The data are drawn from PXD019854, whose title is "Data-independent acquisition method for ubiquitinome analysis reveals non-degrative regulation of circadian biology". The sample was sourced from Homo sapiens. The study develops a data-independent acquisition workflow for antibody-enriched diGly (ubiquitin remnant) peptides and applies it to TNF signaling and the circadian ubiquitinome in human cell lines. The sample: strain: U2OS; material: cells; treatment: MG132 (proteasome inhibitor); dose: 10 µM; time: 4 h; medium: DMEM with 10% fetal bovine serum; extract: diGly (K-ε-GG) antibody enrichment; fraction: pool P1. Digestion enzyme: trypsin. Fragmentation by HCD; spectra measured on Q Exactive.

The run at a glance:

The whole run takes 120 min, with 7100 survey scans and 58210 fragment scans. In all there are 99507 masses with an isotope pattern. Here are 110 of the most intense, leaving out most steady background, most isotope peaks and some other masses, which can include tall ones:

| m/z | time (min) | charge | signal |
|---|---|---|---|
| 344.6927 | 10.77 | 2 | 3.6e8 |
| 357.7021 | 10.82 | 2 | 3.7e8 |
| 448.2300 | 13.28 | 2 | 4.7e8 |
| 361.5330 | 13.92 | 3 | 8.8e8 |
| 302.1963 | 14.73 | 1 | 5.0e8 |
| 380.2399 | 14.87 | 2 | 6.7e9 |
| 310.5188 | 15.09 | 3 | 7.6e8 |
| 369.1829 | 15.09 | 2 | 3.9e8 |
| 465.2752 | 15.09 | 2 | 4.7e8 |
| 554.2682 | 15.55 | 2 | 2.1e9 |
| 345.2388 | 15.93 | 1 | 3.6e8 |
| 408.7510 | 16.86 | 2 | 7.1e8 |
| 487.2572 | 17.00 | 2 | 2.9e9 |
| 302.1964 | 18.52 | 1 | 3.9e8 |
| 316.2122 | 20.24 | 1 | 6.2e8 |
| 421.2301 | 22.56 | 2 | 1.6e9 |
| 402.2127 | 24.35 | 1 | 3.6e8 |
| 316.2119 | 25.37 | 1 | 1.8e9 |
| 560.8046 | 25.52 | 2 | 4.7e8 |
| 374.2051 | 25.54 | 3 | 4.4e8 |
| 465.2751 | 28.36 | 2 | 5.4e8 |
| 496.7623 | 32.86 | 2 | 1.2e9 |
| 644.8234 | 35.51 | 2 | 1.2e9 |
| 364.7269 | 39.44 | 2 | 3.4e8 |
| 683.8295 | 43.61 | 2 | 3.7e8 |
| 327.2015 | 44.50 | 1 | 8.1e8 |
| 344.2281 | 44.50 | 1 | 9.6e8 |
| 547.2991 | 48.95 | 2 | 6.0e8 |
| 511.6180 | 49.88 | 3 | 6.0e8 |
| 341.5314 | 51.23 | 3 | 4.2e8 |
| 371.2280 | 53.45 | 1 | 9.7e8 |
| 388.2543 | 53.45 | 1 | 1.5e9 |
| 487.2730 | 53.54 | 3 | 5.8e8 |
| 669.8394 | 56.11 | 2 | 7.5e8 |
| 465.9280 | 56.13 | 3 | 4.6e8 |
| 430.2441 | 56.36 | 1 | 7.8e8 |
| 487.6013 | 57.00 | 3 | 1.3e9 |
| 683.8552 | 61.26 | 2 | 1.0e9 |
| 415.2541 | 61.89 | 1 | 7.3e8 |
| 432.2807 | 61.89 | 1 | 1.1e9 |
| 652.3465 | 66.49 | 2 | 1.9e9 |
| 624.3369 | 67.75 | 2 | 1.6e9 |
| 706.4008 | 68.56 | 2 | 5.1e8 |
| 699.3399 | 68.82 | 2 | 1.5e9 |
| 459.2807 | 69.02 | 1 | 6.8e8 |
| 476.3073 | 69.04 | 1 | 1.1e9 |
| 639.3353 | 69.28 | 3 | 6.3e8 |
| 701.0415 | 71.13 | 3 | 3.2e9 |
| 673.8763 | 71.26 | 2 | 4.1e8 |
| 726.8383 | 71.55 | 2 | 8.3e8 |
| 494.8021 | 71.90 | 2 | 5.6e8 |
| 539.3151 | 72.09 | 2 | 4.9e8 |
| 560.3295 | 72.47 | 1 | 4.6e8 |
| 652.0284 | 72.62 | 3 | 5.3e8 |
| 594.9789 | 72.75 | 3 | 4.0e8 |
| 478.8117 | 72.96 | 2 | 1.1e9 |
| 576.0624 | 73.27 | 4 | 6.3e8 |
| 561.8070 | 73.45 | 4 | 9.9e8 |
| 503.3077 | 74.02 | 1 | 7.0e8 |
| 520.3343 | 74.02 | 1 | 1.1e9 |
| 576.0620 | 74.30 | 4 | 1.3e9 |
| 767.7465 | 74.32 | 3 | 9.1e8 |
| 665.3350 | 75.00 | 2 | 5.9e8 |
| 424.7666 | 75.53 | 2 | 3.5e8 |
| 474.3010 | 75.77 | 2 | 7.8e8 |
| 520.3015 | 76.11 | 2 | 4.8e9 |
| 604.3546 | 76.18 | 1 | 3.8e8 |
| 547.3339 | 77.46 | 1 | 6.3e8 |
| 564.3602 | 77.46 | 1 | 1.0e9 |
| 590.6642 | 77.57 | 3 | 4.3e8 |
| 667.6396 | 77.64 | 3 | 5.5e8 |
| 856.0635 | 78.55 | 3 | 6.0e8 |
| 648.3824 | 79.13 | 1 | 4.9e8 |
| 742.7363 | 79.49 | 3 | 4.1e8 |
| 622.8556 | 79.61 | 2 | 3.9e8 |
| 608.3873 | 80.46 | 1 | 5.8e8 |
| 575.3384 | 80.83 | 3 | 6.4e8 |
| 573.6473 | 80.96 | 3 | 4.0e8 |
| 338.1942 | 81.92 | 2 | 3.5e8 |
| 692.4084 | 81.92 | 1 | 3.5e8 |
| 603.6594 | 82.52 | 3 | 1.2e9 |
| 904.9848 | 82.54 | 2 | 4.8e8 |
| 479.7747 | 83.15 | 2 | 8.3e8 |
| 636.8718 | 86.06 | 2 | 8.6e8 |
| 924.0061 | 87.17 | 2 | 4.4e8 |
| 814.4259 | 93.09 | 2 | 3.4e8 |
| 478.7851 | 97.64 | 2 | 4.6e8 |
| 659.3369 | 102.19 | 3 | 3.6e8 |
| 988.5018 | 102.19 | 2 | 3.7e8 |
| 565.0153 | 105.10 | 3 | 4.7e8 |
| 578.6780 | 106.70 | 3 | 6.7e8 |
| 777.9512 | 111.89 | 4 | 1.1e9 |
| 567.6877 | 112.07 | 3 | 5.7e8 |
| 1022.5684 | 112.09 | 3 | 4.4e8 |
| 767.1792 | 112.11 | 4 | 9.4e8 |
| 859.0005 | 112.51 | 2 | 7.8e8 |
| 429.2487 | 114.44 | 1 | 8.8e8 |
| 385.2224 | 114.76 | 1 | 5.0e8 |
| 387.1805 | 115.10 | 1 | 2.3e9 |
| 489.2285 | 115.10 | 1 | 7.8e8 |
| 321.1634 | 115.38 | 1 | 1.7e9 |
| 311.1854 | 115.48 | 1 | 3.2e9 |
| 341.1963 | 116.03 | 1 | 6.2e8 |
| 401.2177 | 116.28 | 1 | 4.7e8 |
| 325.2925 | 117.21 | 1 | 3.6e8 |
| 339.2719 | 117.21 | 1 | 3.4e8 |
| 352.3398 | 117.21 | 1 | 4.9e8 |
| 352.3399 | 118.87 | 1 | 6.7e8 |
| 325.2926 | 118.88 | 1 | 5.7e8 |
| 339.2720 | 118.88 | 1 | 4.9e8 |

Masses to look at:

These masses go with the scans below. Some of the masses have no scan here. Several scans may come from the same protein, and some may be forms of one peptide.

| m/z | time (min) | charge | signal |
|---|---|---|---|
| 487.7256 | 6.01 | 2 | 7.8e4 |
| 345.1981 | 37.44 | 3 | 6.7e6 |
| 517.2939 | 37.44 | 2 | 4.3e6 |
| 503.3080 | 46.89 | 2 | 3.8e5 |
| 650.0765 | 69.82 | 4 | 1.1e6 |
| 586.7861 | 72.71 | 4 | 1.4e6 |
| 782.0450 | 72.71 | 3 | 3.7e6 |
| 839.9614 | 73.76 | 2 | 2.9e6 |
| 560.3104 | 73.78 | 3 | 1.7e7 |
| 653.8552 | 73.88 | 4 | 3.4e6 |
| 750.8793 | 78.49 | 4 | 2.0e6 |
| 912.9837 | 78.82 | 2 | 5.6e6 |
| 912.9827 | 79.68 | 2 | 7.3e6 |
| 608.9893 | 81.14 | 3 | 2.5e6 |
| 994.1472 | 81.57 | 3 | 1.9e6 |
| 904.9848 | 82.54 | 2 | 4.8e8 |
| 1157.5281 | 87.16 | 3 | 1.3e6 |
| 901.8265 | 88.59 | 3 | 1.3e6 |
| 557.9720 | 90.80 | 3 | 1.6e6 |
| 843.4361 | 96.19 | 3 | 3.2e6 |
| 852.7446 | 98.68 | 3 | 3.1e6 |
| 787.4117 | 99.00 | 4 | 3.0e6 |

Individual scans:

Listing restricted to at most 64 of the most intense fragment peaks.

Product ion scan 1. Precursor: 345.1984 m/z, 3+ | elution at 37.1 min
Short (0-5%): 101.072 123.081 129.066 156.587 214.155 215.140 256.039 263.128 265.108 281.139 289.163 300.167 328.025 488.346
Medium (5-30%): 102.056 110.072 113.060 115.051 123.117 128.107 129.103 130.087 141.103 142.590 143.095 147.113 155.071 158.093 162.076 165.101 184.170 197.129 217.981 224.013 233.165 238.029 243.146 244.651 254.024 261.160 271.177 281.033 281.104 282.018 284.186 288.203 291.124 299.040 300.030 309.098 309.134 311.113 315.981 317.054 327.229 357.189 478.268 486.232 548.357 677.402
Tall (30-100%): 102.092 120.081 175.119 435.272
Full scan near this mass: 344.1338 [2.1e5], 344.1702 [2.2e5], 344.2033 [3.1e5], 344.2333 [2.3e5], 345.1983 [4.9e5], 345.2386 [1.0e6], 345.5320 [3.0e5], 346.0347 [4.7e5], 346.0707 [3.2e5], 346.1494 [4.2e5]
What each peak is: y1 +R at 175.119; y2 +L at 288.203; y3 +F at 435.272; y4 +I at 548.357; y5 +E at 677.402; b2 +NK[GG] at 357.189; b3 +E at 486.232; y1-NH3 at 158.093; y2-NH3 at 271.177; Imm-E at 102.056; Imm-F at 120.081
Putative IDs:
* NK[GG]EIFLR [99%]
From: Heat shock protein HSP 90-beta (HSP90AB1, P08238) (or a close relative)

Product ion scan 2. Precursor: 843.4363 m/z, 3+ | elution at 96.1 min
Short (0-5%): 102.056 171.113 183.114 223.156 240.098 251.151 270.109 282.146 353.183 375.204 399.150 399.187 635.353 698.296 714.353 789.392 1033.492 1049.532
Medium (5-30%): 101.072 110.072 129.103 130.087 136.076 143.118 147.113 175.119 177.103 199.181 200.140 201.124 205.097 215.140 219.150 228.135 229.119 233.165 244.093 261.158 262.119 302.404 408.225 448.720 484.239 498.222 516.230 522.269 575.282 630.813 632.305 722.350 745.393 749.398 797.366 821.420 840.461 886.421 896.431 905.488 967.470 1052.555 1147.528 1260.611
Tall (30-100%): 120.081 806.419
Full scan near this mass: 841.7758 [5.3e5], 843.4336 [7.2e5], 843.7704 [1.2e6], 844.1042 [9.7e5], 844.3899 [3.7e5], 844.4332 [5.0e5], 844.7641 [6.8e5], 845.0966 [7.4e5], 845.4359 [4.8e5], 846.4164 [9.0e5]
What each peak is: y1 +R at 175.119; y5 at 575.282; y6 +F at 722.350; y7 +V at 821.420; y9 +DI at 1049.532; b3 +[Carbamidomethyl]-GHM[Oxidation] at 399.150; b6 +LAD at 698.296; b7 +V at 797.366; b7++ at 399.187; b8 +V at 896.431; b8++ at 448.720; b9 +A at 967.470; b9++ at 484.239; y11-H2O++ at 630.813; b15-NH3++ at 789.392; Imm-Q at 101.072; Imm-E at 102.056; Imm-H at 110.072; Imm-F at 120.081
Putative IDs:
* [Carbamidomethyl]-GHM[Oxidation]LADVVAIIGTQDIVFGEVDR [25%]
* GH[Carbamidomethyl]M[Oxidation]LADVVAIIGTQDIVFGEVDR [10%]
* another sequence or form [65%]
The site of the modification is ambiguous.
From: NADH dehydrogenase [ubiquinone] iron-sulfur protein 2, mitochondrial (NDUFS2, O75306), if the peptide is right

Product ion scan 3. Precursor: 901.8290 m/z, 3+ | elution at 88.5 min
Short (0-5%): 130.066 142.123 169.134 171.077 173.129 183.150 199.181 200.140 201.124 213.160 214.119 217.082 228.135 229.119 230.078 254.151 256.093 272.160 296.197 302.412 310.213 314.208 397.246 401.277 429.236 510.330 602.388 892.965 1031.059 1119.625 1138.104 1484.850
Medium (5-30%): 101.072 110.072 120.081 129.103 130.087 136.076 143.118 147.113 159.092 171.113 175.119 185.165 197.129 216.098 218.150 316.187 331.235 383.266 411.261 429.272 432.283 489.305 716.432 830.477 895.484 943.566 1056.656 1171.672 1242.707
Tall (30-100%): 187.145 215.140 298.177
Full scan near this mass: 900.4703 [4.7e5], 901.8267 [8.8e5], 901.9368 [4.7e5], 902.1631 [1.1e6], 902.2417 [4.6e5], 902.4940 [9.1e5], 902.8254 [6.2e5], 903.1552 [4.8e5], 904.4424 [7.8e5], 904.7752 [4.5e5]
What each peak is: y1 +K at 147.113; y2 +A at 218.150; y3 +I at 331.235; y4 +T at 432.283; y5 +G at 489.305; y6 +L at 602.388; y7 +N at 716.432; y8 +N at 830.477; y9 +I at 943.566; y11 +DL at 1171.672; y12 +A at 1242.707; y13 +K[GG] at 1484.850; y16++ +GM[Oxidation]T at 895.484; y19++ +TGI at 1031.059; y21++ +VD at 1138.104; b2 +TL at 215.140; b3 +T at 316.187; b4 +I at 429.272; y1-H2O at 129.103; y1-NH3 at 130.087; y2-H2O at 200.140; y2-NH3 at 201.124; y3-NH3 at 314.208; b2-H2O at 197.129; b3-H2O at 298.177; b4-H2O at 411.261; b5-H2O at 510.330; a2 at 187.145; a4 at 401.277; internal GI-CO at 143.118; internal GI at 171.113; internal IV-CO at 185.165; internal IV at 213.160; internal DT at 217.082; internal IN at 228.135; internal DL at 229.119; internal TGI-H2O at 254.151; internal TGI at 272.160; internal TIVD at 429.236
Putative IDs:
* TLTIVDTGIGM[Oxidation]TK[GG]ADLINNLGTIAK [50%]
* TLTLVDTGIGM[Oxidation]TK[GG]ADLINNLGTIAK [50%]
The I/L forms fit the peaks equally well.
From: Heat shock protein HSP 90-beta (HSP90AB1, P08238) (or a close relative)

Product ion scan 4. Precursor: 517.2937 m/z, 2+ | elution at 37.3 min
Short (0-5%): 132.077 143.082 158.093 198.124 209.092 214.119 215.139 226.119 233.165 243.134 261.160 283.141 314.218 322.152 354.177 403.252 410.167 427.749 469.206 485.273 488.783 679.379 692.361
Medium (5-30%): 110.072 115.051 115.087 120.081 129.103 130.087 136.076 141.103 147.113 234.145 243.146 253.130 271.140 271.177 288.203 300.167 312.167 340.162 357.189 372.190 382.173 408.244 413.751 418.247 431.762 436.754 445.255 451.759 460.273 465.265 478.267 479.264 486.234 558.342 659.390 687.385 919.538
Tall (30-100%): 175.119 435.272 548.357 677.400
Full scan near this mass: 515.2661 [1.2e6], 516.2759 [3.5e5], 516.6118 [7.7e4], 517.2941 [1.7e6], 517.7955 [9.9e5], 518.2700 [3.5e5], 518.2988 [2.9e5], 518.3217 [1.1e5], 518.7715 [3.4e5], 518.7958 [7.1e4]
Same neutral mass as scan 1, at another charge and at about the same time. Recurring here: scan 1's b2, b3, y1, y2, y3, y4 and y5.
What each peak is: y1 +R at 175.119; y2 +L at 288.203; y3 +F at 435.272; y4 +I at 548.357; y5 +E at 677.400; y6 +K[GG] at 919.538; y6++ at 460.273; b2 +NK[GG] at 357.189; b3 +E at 486.234; y1-NH3 at 158.093; y2-NH3 at 271.177; y3-NH3 at 418.247; y5-H2O at 659.390; y6-NH3++ at 451.759; b2-NH3 at 340.162; b3-NH3 at 469.206; internal EI-CO at 215.139; internal IF-CO at 233.165; internal EI at 243.134; internal IF at 261.160; internal K[GG]E-H2O at 354.177; internal K[GG]E at 372.190; internal K[GG]EI at 485.273; Imm-F at 120.081
Putative IDs:
* NK[GG]EIFLR [99%]
From: Heat shock protein HSP 90-beta (HSP90AB1, P08238) (or a close relative)

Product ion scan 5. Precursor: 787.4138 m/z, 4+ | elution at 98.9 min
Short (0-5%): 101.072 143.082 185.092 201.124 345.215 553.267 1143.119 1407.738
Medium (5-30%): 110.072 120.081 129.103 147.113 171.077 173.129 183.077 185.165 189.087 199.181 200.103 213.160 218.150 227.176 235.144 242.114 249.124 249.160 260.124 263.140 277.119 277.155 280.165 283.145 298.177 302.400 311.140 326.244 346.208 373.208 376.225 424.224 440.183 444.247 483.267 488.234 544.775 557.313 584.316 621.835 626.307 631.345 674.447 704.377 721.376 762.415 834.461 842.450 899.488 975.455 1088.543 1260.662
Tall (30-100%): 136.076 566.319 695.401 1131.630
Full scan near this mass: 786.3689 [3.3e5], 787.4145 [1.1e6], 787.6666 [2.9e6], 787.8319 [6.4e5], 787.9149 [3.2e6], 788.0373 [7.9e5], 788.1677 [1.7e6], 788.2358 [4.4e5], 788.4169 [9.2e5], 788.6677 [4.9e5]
What each peak is: y1 +K at 147.113; y2 +A at 218.150; y3 +Q at 346.208; y4 +H at 483.267; y5 +T at 584.316; y6 +H at 721.376; y7 +L at 834.461; y10 +PSI at 1131.630; y10++ at 566.319; y11 +E at 1260.662; y12 +F at 1407.738; y12++ at 704.377; y14++ +LY at 842.450; b2 +ST at 189.087; b3 +A at 260.124; b4 +L at 373.208; b5 +A at 444.247; b10 at 975.455; b11 +L at 1088.543; y1-H2O at 129.103; y2-NH3 at 201.124; y10-H2O++ at 557.313; y11-H2O++ at 621.835; b2-H2O at 171.077; b3-H2O at 242.114; a4 at 345.215; internal AA at 143.082; internal PS at 185.092; internal VI-CO at 185.165; internal IL-CO at 199.181; internal QA at 200.103; internal VI at 213.160; internal IL at 227.176; internal YV-CO at 235.144; internal FE-CO at 249.124; internal LY-CO at 249.160; internal YV at 263.140; internal FE at 277.119; internal LY at 277.155; internal PSI-H2O at 280.165; internal YF-CO at 283.145; internal PSI at 298.177; internal YF at 311.140; internal VIL at 326.244; internal LYV at 376.225; internal LYF at 424.224; internal YFE at 440.183; internal LYFE at 553.267; Imm-Q at 101.072; Imm-H at 110.072; Imm-F at 120.081; Imm-Y at 136.076
Putative IDs:
* STALANQAAM[Oxidation]LYVILYFEPSILHTHQAK [99%]
From: WASH complex subunit 5 (WASHC5, Q12768)

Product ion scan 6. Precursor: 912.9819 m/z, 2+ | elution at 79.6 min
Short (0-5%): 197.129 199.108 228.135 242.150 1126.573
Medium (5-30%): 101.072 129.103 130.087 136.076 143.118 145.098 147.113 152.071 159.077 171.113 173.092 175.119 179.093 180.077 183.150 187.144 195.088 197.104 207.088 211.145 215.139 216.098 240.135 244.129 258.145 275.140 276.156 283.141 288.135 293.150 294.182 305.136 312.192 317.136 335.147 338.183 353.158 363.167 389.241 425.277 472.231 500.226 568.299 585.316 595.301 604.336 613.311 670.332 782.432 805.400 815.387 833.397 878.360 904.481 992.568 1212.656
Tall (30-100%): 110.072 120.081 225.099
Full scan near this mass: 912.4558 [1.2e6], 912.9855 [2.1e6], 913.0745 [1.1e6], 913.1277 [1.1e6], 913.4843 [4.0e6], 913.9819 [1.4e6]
What each peak is: none
Putative IDs: no peptide assigned

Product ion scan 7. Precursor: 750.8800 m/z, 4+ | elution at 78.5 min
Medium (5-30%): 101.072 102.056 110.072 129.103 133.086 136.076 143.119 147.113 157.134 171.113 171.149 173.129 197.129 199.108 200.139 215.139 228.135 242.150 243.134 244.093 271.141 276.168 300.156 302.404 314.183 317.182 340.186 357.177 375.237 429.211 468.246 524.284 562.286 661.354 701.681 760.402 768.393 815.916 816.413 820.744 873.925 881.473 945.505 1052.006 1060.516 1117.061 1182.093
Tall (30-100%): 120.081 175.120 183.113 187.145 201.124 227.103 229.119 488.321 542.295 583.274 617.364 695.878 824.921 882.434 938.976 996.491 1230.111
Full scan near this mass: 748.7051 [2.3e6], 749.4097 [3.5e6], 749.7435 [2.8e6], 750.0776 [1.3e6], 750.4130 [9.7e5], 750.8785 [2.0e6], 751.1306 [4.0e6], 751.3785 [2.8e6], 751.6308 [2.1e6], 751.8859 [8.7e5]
What each peak is: y1 +R at 175.120; y2 +T at 276.168; y3 +V at 375.237; y4 +I at 488.321; y5 +E at 617.364; y11++ at 695.878; y12++ +E at 760.402; y13++ +E at 824.921; y14++ +D at 882.434; y15++ +L at 938.976; y16++ +D at 996.491; y17++ +Q at 1060.516; y18++ +L at 1117.061; y20++ +PE at 1230.111; b2 +LD at 229.119; b3 +A at 300.156; b4 +K[GG] at 542.295; b6 +PE at 768.393; b7 +L at 881.473; y13-H2O++ at 815.916; y13-NH3++ at 816.413; y14-NH3++ at 873.925; y17-NH3++ at 1052.006; b4-H2O at 524.284; a2 at 201.124; internal PE-CO at 199.108; internal NI-CO at 200.139; internal EL-CO at 215.139; internal PE at 227.103; internal NI at 228.135; internal LQ at 242.150; internal EL at 243.134; internal QD at 244.093; internal AK[GG] at 314.183; internal PEL at 340.186; internal LQD at 357.177; internal DAK[GG] at 429.211; internal PELQ at 468.246; internal PELQD at 583.274; Imm-Q at 101.072; Imm-E at 102.056; Imm-F at 120.081
Putative IDs:
* LDAK[GG]PELQDLDEEFRENNIEIVTR [99%]
From: WASH complex subunit 5 (WASHC5, Q12768)

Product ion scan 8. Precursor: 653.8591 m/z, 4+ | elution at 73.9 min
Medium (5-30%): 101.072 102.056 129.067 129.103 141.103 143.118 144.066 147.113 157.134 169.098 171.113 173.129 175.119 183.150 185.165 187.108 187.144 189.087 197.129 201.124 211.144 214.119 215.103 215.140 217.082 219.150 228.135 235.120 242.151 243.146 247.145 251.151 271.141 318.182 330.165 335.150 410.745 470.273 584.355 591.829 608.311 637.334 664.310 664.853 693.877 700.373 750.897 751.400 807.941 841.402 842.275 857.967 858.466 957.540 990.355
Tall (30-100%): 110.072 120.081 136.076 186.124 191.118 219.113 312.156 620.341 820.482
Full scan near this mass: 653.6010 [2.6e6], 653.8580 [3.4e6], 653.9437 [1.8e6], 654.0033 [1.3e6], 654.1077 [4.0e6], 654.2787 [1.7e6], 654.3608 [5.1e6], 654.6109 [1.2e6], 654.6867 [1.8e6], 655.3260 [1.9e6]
What each peak is: y1 +R at 175.119; y8 at 820.482; y8++ at 410.745; y9 +H at 957.540; y11++ +PQ at 591.829; y12++ +G at 620.341; y13++ +F at 693.877; y14++ +N at 750.897; y16++ +TL at 857.967; b2 +DT at 217.082; b3 +I at 330.165; y6-NH3++ at 318.182; b3-H2O at 312.156; a2 at 189.087; internal K[GG]NI at 470.273; Imm-Q at 101.072; Imm-H at 110.072; Imm-F at 120.081; y14++ iso1 at 751.400; y16++ iso1 at 858.466
Putative IDs:
* DTIVK[GG]NITLNFGPQHPAAHGVLR [90%]
From: NADH dehydrogenase [ubiquinone] iron-sulfur protein 2, mitochondrial (NDUFS2, O75306)

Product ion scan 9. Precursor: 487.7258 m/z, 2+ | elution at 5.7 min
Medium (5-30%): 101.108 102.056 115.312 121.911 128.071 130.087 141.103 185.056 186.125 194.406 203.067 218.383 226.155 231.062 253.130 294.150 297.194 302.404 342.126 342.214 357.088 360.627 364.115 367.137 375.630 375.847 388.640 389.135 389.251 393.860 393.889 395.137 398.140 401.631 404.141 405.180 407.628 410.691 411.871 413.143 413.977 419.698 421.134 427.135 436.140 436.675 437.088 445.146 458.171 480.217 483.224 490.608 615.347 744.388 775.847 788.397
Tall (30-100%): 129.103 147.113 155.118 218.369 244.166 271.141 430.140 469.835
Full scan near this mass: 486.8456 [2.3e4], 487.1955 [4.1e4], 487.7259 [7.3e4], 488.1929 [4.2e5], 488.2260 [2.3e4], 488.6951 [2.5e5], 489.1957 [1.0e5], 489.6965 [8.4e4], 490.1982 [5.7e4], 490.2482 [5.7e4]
What each peak is: y1 +K at 147.113; y2 +P at 244.166; y4 +EK[GG] at 615.347; y5 +E at 744.388; b2 +DD at 231.062; y1-H2O at 129.103; y1-NH3 at 130.087; y2-H2O at 226.155; a2 at 203.067; Imm-K at 101.108; Imm-E at 102.056
Putative IDs:
* DDEEK[GG]PK [60%]
* another sequence or form [40%]
From: Heat shock protein HSP 90-beta (HSP90AB1, P08238) (or a close relative), if the peptide is right

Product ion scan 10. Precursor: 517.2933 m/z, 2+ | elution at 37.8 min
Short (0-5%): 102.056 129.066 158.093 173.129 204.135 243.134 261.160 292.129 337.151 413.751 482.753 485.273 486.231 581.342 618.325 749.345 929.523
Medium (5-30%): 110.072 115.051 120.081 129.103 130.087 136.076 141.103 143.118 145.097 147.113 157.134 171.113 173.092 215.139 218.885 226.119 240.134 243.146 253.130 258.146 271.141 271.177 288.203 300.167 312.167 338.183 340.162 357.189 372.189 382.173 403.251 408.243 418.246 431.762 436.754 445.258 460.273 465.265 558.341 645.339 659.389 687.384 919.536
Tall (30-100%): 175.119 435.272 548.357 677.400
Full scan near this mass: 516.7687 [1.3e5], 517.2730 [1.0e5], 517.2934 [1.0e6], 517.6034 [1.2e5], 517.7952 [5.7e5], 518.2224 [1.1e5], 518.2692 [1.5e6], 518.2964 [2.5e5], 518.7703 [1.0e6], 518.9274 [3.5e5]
Same precursor as scan 4. Recurring here: scan 4's b3, y1, y2, y3, y4, y5, y6 and y6++.
What each peak is: y1 +R at 175.119; y2 +L at 288.203; y3 +F at 435.272; y4 +I at 548.357; y5 +E at 677.400; y6 +K[GG] at 919.536; y6++ at 460.273; b2 +NK[GG] at 357.189; b3 +E at 486.231; y1-NH3 at 158.093; y2-NH3 at 271.177; y3-NH3 at 418.246; y5-H2O at 659.389; b2-NH3 at 340.162; internal EI-CO at 215.139; internal EI at 243.134; internal IF at 261.160; internal K[GG]E at 372.189; internal K[GG]EI at 485.273; Imm-E at 102.056; Imm-F at 120.081
Putative IDs:
* NK[GG]EIFLR [99%]
From: Heat shock protein HSP 90-beta (HSP90AB1, P08238) (or a close relative)

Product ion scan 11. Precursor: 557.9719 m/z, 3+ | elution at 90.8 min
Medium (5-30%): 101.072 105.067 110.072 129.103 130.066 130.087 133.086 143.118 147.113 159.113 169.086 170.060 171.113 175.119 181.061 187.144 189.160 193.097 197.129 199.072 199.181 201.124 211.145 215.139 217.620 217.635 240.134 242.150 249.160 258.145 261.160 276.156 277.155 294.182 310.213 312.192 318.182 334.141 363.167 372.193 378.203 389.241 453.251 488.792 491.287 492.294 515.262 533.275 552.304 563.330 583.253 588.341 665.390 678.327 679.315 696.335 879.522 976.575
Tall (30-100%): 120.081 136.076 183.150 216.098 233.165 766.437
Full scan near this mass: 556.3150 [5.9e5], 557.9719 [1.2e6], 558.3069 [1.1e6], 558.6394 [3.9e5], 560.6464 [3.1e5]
What each peak is: y1 +K at 147.113; y2 +E at 276.156; y3 +L at 389.241; y4 +Y at 552.304; y5 +L at 665.390; y6 +T at 766.437; y7 +I at 879.522; y8 +P at 976.575; y8++ at 488.792; b2 +SQ at 216.098; b3 +F at 363.167; b5 +IG at 533.275; b6 +Y at 696.335; y1-H2O at 129.103; y1-NH3 at 130.087; y2-H2O at 258.145; b2-NH3 at 199.072; b5-H2O at 515.262; b6-H2O at 678.327; b6-NH3 at 679.315; internal IG-CO at 143.118; internal IG at 171.113; internal PI-CO at 183.150; internal IT-CO at 187.144; internal IT-H2O at 197.129; internal PI at 211.145; internal IT at 215.139; internal FI-CO at 233.165; internal LY-CO at 249.160; internal FI at 261.160; internal LY at 277.155; internal PIT-H2O at 294.182; internal PIT at 312.192; internal FIG at 318.182; internal TLY at 378.203; internal ITLY at 491.287; internal PITLY at 588.341; Imm-Q at 101.072; Imm-F at 120.081; Imm-Y at 136.076
Putative IDs:
* SQFIGYPITLYLEK [55%]
* SQFLGYPITLYLEK [45%]
The I/L forms fit the peaks equally well.
From: Heat shock protein HSP 90-beta (HSP90AB1, P08238) (or a close relative)

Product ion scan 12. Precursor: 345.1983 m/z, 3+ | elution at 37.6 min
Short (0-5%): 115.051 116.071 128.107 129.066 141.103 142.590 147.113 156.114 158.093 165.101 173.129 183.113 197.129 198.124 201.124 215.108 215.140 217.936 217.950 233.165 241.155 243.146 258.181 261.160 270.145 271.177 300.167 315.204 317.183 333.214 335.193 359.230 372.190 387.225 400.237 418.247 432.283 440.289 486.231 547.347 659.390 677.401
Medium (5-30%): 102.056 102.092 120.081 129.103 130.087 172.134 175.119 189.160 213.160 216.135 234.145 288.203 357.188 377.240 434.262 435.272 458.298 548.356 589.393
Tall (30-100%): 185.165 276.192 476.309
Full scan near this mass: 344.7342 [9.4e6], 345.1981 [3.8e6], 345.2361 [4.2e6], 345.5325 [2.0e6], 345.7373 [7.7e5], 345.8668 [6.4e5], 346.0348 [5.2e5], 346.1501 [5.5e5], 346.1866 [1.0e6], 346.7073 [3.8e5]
Same neutral mass as scan 4, at another charge and at about the same time. Shared peaks include scan 4's b2, b3, y1, y2, y3, y4 and y5.
What each peak is: y1 +R at 175.119; y2 +L at 288.203; y3 +F at 435.272; y4 +I at 548.356; y5 +E at 677.401; b2 +NK[GG] at 357.188; b3 +E at 486.231; y1-NH3 at 158.093; y2-NH3 at 271.177; y3-NH3 at 418.247; y5-H2O at 659.390; Imm-E at 102.056; Imm-F at 120.081
Putative IDs:
* NK[GG]EIFLR [99%]
From: Heat shock protein HSP 90-beta (HSP90AB1, P08238) (or a close relative)

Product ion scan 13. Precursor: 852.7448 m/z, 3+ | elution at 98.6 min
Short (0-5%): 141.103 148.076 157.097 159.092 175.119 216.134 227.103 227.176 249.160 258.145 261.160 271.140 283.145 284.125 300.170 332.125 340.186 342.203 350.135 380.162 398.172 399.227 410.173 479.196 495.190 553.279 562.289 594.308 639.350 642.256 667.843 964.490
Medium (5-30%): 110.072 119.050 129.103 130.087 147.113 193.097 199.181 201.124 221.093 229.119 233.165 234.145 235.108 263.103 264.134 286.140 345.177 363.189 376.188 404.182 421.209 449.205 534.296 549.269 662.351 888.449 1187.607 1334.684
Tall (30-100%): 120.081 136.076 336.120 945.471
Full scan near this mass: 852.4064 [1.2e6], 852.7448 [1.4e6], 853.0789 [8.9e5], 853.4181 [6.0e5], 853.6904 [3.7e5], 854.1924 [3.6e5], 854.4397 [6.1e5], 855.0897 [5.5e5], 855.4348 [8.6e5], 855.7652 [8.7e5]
What each peak is: y1 +K at 147.113; y2 +S at 234.145; y3 +E at 363.189; y4 +W at 549.269; y5 +L at 662.351; y7 +PE at 888.449; y8 +G at 945.471; y9 +K[GG] at 1187.607; y9++ at 594.308; y10 +F at 1334.684; y10++ at 667.843; b2 +YG at 221.093; b3 +D at 336.120; b4 +I at 449.205; b5 +I at 562.289; y1-H2O at 129.103; y1-NH3 at 130.087; y2-H2O at 216.134; y3-H2O at 345.177; a2 at 193.097; a4 at 421.209; a5 at 534.296; internal II-CO at 199.181; internal DI-CO at 201.124; internal PE at 227.103; internal II at 227.176; internal DI at 229.119; internal IF-CO at 233.165; internal FS at 235.108; internal IF at 261.160; internal FD at 263.103; internal GPE at 284.125; internal GDI at 286.140; internal K[GG]G at 300.170; internal DFS-H2O at 332.125; internal PEL at 340.186; internal DII at 342.203; internal DFS at 350.135; internal IFD at 376.188; internal FSY-H2O at 380.162; internal FSY at 398.172; internal GDII at 399.227; internal FDF at 410.173; internal YFK[GG] at 553.279; Imm-F at 120.081; Imm-Y at 136.076; Imm-W at 159.092
Putative IDs:
* YGDIIFDFSYFK[GG]GPELWESK as its M+1 isotope [99%]
From: WASH complex subunit 5 (WASHC5, Q12768)

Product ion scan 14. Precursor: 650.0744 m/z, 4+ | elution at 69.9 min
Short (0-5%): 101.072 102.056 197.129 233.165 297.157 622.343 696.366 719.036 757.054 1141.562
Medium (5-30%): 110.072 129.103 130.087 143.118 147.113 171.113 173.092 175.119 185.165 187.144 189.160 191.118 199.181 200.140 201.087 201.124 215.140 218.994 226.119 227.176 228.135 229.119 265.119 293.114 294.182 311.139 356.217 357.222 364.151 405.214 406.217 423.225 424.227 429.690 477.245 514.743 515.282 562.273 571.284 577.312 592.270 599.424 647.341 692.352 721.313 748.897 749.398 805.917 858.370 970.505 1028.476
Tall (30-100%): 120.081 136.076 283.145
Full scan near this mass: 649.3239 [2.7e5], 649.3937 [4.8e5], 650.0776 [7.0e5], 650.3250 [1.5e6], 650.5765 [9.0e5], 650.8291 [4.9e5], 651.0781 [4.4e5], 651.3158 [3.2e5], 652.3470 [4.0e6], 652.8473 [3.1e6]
What each peak is: y1 +R at 175.119; y4 +STN at 477.245; y5 +D at 592.270; y6 +E at 721.313; y7 +H at 858.370; y7++ at 429.690; y9 +GI at 1028.476; y9++ at 514.743; y10 +L at 1141.562; y10++ at 571.284; y11++ +K[GG] at 692.352; y12++ +L at 748.897; y13++ +N at 805.917; y15++ +SK[GG] at 970.505; y15+++ at 647.341; y16+++ +F at 696.366; b2 +FY at 311.139; y10-H2O++ at 562.273; a2 at 283.145; internal LG-CO at 143.118; internal LG at 171.113; internal EA-CO at 173.092; internal NL-CO at 200.140; internal EA at 201.087; internal NL at 228.135; internal YE-CO at 265.119; internal YE at 293.114; internal YEA at 364.151; Imm-E at 102.056; Imm-H at 110.072; Imm-F at 120.081; Imm-Y at 136.076; y12++ iso1 at 749.398
Putative IDs:
* FYEAFSK[GG]NLK[GG]LGIHEDSTNR [85%]
* another sequence or form [15%]
From: Heat shock protein HSP 90-beta (HSP90AB1, P08238)

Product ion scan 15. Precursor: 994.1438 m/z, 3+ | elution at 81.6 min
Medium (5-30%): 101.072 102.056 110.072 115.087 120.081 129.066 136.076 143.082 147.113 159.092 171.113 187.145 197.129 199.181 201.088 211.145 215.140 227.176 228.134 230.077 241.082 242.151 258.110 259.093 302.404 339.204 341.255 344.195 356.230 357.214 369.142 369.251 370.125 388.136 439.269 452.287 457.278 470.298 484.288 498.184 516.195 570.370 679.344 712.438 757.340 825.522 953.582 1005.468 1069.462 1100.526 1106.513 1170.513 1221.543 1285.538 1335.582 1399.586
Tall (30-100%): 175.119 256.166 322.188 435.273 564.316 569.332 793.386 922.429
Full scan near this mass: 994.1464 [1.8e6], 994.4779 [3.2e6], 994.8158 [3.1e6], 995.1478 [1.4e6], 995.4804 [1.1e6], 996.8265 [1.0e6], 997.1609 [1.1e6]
What each peak is: y1 +R at 175.119; y2 +F at 322.188; y3 +L at 435.273; y4 +E at 564.316; y5 +D at 679.344; y6 +N at 793.386; y7 +E at 922.429; y8 +M[Oxidation] at 1069.462; y9 +T at 1170.513; y10 +D at 1285.538; y11 +N at 1399.586; b2 +AA at 143.082; b3 +I at 256.166; b4 +L at 369.251; b5 +T at 470.298; b6 +K[GG] at 712.438; b7 +L at 825.522; b8 +Q at 953.582; y8-CH4SO at 1005.468; y9-CH4SO at 1106.513; y10-CH4SO at 1221.543; y11-CH4SO at 1335.582; b5-H2O at 452.287; a2 at 115.087; a4 at 341.255; internal GA at 129.066; internal LT-CO at 187.145; internal LT-H2O at 197.129; internal IL-CO at 199.181; internal AE at 201.088; internal LT at 215.140; internal IL at 227.176; internal IN at 228.134; internal ND at 230.077; internal EE-H2O at 241.082; internal LQ at 242.151; internal GAE at 258.110; internal EE at 259.093; internal TK[GG] at 344.195; internal K[GG]L at 356.230; internal EEE-H2O at 370.125; internal EEE at 388.136; internal LTK[GG]-H2O at 439.269; internal LTK[GG] at 457.278; internal K[GG]LQ at 484.288; Imm-Q at 101.072; Imm-E at 102.056; Imm-F at 120.081
Putative IDs:
* AAILTK[GG]LQGAEEEINDTM[Oxidation]ENDELFR [99%]
From: Adenylate kinase 9 (AK9, Q5TCS8)

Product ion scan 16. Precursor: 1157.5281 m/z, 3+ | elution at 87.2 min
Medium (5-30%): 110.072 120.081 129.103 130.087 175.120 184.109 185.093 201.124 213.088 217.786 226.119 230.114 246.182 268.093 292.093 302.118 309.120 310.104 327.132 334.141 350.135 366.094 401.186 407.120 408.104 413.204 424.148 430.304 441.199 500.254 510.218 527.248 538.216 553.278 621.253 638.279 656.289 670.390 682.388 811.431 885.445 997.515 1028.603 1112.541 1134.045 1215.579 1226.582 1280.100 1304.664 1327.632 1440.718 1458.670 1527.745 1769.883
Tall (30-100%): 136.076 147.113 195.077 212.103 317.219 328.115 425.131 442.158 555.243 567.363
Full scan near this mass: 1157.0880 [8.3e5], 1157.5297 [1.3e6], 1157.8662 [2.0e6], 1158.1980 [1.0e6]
What each peak is: y1 +K at 147.113; y2 +V at 246.182; y3 +A at 317.219; y4 +L at 430.304; y5 +H at 567.363; y6 +D at 682.388; y7 +E at 811.431; y8 +W at 997.515; y9 +D at 1112.541; y10 +N at 1226.582; y11 +T at 1327.632; y12 +L at 1440.718; y13 +S at 1527.745; y14 +K[GG] at 1769.883; y14++ at 885.445; y23++ at 1458.670; b2 +NP at 212.103; b3 +D at 327.132; b4 +D at 442.158; b5 +I at 555.243; b6 +T at 656.289; y1-H2O at 129.103; y1-NH3 at 130.087; b2-NH3 at 195.077; b3-H2O at 309.120; b3-NH3 at 310.104; b4-H2O at 424.148; b4-NH3 at 425.131; b5-NH3 at 538.216; b6-H2O at 638.279; a2 at 184.109; a5 at 527.248; internal PD-CO at 185.093; internal SL at 201.124; internal PD at 213.088; internal TQ at 230.114; internal PDD at 328.115; internal GEF at 334.141; internal EYG at 350.135; internal PDDI at 441.199; internal FYK[GG] at 553.278; Imm-H at 110.072; Imm-F at 120.081; Imm-Y at 136.076
Putative IDs:
* NPDDITQEEYGEFYK[GG]SLTNDWEDHLAVK [99%]
From: Heat shock protein HSP 90-beta (HSP90AB1, P08238)

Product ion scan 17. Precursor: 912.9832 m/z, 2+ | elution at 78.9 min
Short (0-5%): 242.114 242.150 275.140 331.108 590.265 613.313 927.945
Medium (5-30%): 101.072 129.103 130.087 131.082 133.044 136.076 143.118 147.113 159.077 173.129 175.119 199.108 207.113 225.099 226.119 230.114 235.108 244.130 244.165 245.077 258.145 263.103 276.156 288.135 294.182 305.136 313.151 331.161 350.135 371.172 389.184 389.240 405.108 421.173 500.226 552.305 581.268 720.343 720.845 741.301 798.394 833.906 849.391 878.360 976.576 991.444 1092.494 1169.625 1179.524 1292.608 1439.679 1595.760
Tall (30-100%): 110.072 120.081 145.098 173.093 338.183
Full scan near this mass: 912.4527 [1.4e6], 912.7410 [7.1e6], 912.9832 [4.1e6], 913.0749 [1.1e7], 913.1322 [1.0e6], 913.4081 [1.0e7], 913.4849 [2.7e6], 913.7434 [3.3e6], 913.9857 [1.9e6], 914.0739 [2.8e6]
What each peak is: none
Putative IDs: unidentified

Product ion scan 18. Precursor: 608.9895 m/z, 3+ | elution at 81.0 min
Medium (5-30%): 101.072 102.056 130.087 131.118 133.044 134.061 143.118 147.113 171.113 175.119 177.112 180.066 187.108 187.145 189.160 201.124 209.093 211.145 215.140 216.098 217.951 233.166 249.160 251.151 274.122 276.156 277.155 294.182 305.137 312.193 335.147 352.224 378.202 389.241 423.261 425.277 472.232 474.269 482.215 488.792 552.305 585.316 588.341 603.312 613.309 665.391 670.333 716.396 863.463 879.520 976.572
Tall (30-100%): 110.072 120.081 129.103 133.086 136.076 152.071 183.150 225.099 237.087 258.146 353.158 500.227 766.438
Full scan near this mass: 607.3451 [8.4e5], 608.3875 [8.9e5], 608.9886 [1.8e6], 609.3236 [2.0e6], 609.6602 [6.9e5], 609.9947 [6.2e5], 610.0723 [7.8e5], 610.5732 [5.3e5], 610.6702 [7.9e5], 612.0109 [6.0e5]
What each peak is: none
Putative IDs: not identified

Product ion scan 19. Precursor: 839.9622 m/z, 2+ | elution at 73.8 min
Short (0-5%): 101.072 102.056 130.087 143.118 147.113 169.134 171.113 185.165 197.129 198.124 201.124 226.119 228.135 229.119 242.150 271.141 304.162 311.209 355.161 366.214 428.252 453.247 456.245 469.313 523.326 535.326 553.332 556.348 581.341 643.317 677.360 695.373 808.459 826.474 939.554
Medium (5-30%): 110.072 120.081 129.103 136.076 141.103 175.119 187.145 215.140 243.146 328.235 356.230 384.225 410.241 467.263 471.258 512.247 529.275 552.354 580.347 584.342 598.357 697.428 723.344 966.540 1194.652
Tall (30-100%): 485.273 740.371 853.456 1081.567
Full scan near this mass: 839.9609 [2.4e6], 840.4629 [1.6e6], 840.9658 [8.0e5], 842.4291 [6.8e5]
What each peak is: y1 +R at 175.119; y2 +E at 304.162; y4 +PQ at 529.275; y5 +N at 643.317; y6 +P at 740.371; y7 +I at 853.456; y8 +I at 966.540; y9 +D at 1081.567; y10 +I at 1194.652; b3 +ELK[GG] at 485.273; b4 +I at 598.357; b6 +DI at 826.474; b7 +I at 939.554; y4-NH3 at 512.247; y6-NH3 at 723.344; b3-H2O at 467.263; b4-H2O at 580.347; b5-H2O at 695.373; b6-H2O at 808.459; a1 at 102.056; a2 at 215.140; internal PQ-CO at 198.124; internal ID-CO at 201.124; internal PQ at 226.119; internal ID at 229.119; internal LK[GG]-CO at 328.235; internal PQE at 355.161; internal LK[GG] at 356.230; internal LK[GG]I at 469.313; internal K[GG]ID at 471.258; internal LK[GG]ID at 584.342; Imm-Q at 101.072
Putative IDs:
* ELK[GG]IDIIPNPQER [99%]
From: Heat shock protein HSP 90-beta (HSP90AB1, P08238) (or a close relative)

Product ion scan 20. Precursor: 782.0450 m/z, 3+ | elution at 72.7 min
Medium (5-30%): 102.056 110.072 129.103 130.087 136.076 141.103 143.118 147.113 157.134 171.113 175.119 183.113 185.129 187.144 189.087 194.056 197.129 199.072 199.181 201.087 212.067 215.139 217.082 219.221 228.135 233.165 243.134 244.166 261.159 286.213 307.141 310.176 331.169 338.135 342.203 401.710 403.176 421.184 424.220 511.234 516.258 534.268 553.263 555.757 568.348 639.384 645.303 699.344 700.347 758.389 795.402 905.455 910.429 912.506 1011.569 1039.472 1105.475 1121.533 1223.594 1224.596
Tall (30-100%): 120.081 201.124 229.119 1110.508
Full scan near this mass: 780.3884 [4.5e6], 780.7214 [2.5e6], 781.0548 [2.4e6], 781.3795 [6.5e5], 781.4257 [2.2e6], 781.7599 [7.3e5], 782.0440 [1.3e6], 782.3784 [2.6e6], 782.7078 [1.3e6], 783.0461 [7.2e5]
What each peak is: y1 +K at 147.113; y2 +Y at 310.176; y3 +N at 424.220; y4 +E at 553.263; y5 +K[GG] at 795.402; y6 +D at 910.429; y7 +E at 1039.472; y8 +A at 1110.508; y8++ at 555.757; y9 +L at 1223.594; b2 +K[GG]C[Carbamidomethyl] at 403.176; b3 +L at 516.258; b4 +E at 645.303; b5 +L at 758.389; b6 +F at 905.455; b8 +SE at 1121.533; y1-H2O at 129.103; y1-NH3 at 130.087; y7-H2O++ at 511.234; internal LA-CO at 157.134; internal LA at 185.129; internal SE-CO at 189.087; internal SE-H2O at 199.072; internal AE at 201.087; internal LE-CO at 215.139; internal SE at 217.082; internal LF-CO at 233.165; internal LE at 243.134; internal LF at 261.159; Imm-E at 102.056; Imm-F at 120.081; Imm-Y at 136.076; y9 iso1 at 1224.596
Putative IDs:
* K[GG]C[Carbamidomethyl]LELFSELAEDK[GG]ENYK [90%]
From: Heat shock protein HSP 90-beta (HSP90AB1, P08238)

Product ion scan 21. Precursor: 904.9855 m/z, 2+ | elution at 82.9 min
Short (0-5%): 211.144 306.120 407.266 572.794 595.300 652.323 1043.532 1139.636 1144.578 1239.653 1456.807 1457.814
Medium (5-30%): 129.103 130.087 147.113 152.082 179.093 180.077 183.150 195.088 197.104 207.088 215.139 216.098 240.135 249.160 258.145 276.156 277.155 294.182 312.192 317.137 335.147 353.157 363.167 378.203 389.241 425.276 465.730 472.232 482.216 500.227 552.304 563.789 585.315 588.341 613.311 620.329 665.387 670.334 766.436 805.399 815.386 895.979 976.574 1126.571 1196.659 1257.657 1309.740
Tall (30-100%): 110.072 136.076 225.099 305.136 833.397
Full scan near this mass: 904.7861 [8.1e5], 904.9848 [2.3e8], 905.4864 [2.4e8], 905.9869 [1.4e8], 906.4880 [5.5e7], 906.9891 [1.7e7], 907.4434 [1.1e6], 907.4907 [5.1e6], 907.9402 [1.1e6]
What each peak is: y1 +K at 147.113; y2 +E at 276.156; y3 +L at 389.241; y4 +Y at 552.304; y5 +L at 665.387; y6 +T at 766.436; y8 +PI at 976.574; y9 +Y at 1139.636; y10 +G at 1196.659; y11 +I at 1309.740; y12 +F at 1456.807; b2 +HS at 225.099; b3 +Q at 353.157; b4 +F at 500.227; b5 +I at 613.311; b6 +G at 670.334; b7 +Y at 833.397; b8++ +P at 465.730; b9 +I at 1043.532; b10 +T at 1144.578; b10++ at 572.794; b11 +L at 1257.657; y1-H2O at 129.103; y1-NH3 at 130.087; y2-H2O at 258.145; b2-H2O at 207.088; b3-H2O at 335.147; b4-H2O at 482.216; b5-H2O at 595.300; b6-H2O at 652.323; b7-H2O at 815.386; b10-H2O at 1126.571; b10-H2O++ at 563.789; b11-H2O at 1239.653; b11-H2O++ at 620.329; a2 at 197.104; a4 at 472.232; a5 at 585.315; a7 at 805.399; precursor-H2O++ at 895.979; internal PI-CO at 183.150; internal PI at 211.144; internal IT at 215.139; internal SQ at 216.098; internal LY-CO at 249.160; internal LY at 277.155; internal PIT-H2O at 294.182; internal PIT at 312.192; internal SQF at 363.167; internal TLY at 378.203; internal PITL at 425.276; internal PITLY at 588.341; Imm-H at 110.072; Imm-Y at 136.076; y12 iso1 at 1457.814
Putative IDs:
* HSQFIGYPITLYLEK [65%]
* HSQFLGYPITLYLEK [30%]
The I/L forms fit the peaks equally well.
From: Heat shock protein HSP 90-beta (HSP90AB1, P08238) (or a close relative)

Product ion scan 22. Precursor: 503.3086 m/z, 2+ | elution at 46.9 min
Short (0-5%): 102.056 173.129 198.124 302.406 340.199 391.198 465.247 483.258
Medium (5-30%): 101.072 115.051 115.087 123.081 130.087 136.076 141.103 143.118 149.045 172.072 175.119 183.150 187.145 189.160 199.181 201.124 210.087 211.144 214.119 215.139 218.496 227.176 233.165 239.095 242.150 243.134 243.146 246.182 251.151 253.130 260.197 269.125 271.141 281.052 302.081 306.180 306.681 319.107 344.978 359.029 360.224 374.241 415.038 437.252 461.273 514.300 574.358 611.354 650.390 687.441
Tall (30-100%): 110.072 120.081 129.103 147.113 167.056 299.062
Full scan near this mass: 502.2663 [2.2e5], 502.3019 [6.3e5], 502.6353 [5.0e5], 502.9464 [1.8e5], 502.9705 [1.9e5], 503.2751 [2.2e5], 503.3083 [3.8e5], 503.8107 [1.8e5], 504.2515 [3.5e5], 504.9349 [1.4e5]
What each peak is: y1 +K at 147.113; y2 +L at 260.197; y3 +N at 374.241; y5 +YL at 650.390; y1-H2O at 129.103; y1-NH3 at 130.087; Imm-Y at 136.076
Putative IDs:
* LK[GG]YLNLK [70%]
* LK[GG]YINLK [20%]
The I/L forms fit the peaks equally well.
From: Adenylate kinase 9 (AK9, Q5TCS8) (or a close relative)

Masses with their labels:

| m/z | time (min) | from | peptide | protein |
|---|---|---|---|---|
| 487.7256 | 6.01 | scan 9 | DDEEK[GG]PK (uncertain) | HSP90AB1 (or a close relative), if the peptide is right |
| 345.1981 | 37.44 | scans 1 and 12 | NK[GG]EIFLR | HSP90AB1 (or a close relative) |
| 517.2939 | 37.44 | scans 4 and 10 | NK[GG]EIFLR | HSP90AB1 (or a close relative) |
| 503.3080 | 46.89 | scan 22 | LK[GG]YLNLK (I or L uncertain) | AK9 (or a close relative) |
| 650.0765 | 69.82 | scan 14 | FYEAFSK[GG]NLK[GG]LGIHEDSTNR | HSP90AB1 |
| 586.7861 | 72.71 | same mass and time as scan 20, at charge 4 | K[GG]C[Carbamidomethyl]LELFSELAEDK[GG]ENYK | HSP90AB1 |
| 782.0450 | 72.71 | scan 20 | K[GG]C[Carbamidomethyl]LELFSELAEDK[GG]ENYK | HSP90AB1 |
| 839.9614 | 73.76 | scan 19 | ELK[GG]IDIIPNPQER | HSP90AB1 (or a close relative) |
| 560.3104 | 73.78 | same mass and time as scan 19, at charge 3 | ELK[GG]IDIIPNPQER | HSP90AB1 (or a close relative) |
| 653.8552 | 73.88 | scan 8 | DTIVK[GG]NITLNFGPQHPAAHGVLR | NDUFS2 |
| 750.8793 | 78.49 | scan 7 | LDAK[GG]PELQDLDEEFRENNIEIVTR | WASHC5 |
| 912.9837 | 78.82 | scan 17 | no label | - |
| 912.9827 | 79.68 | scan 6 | no label | - |
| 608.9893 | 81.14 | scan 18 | no label | - |
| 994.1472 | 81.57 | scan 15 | AAILTK[GG]LQGAEEEINDTM[Oxidation]ENDELFR | AK9 |
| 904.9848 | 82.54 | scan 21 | HSQFIGYPITLYLEK (I or L uncertain) | HSP90AB1 (or a close relative) |
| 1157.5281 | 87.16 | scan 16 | NPDDITQEEYGEFYK[GG]SLTNDWEDHLAVK | HSP90AB1 |
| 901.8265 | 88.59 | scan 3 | TLTIVDTGIGM[Oxidation]TK[GG]ADLINNLGTIAK (I or L uncertain) | HSP90AB1 (or a close relative) |
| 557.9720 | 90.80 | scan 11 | SQFIGYPITLYLEK (I or L uncertain) | HSP90AB1 (or a close relative) |
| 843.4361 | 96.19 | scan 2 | [Carbamidomethyl]-GHM[Oxidation]LADVVAIIGTQDIVFGEVDR (only a guess) | NDUFS2, if the peptide is right |
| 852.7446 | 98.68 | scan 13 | YGDIIFDFSYFK[GG]GPELWESK as its M+1 isotope | WASHC5 |
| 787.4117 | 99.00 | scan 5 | STALANQAAM[Oxidation]LYVILYFEPSILHTHQAK | WASHC5 |

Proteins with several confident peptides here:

- Scans 1, 3, 4, 10, 11, 12, 14, 16, 19, 20 and 21: 8 peptides of Heat shock protein HSP 90-beta (HSP90AB1, P08238). These scans cover residues 35-41, 70-107, 205-219, 292-319, 411-427 and 429-448 of its 724 residues. 5 of the peptides could also come from a close relative. Scan 9 may belong here too.
- Scans 5, 7 and 13: 3 peptides of WASH complex subunit 5 (WASHC5, Q12768). These scans cover residues 51-94 and 248-275 of its 1159 residues.
- Scans 15 and 22: 2 peptides of Adenylate kinase 9 (AK9, Q5TCS8). These scans cover residues 284-290 and 292-316 of its 1911 residues. 1 of the peptides could also come from a close relative.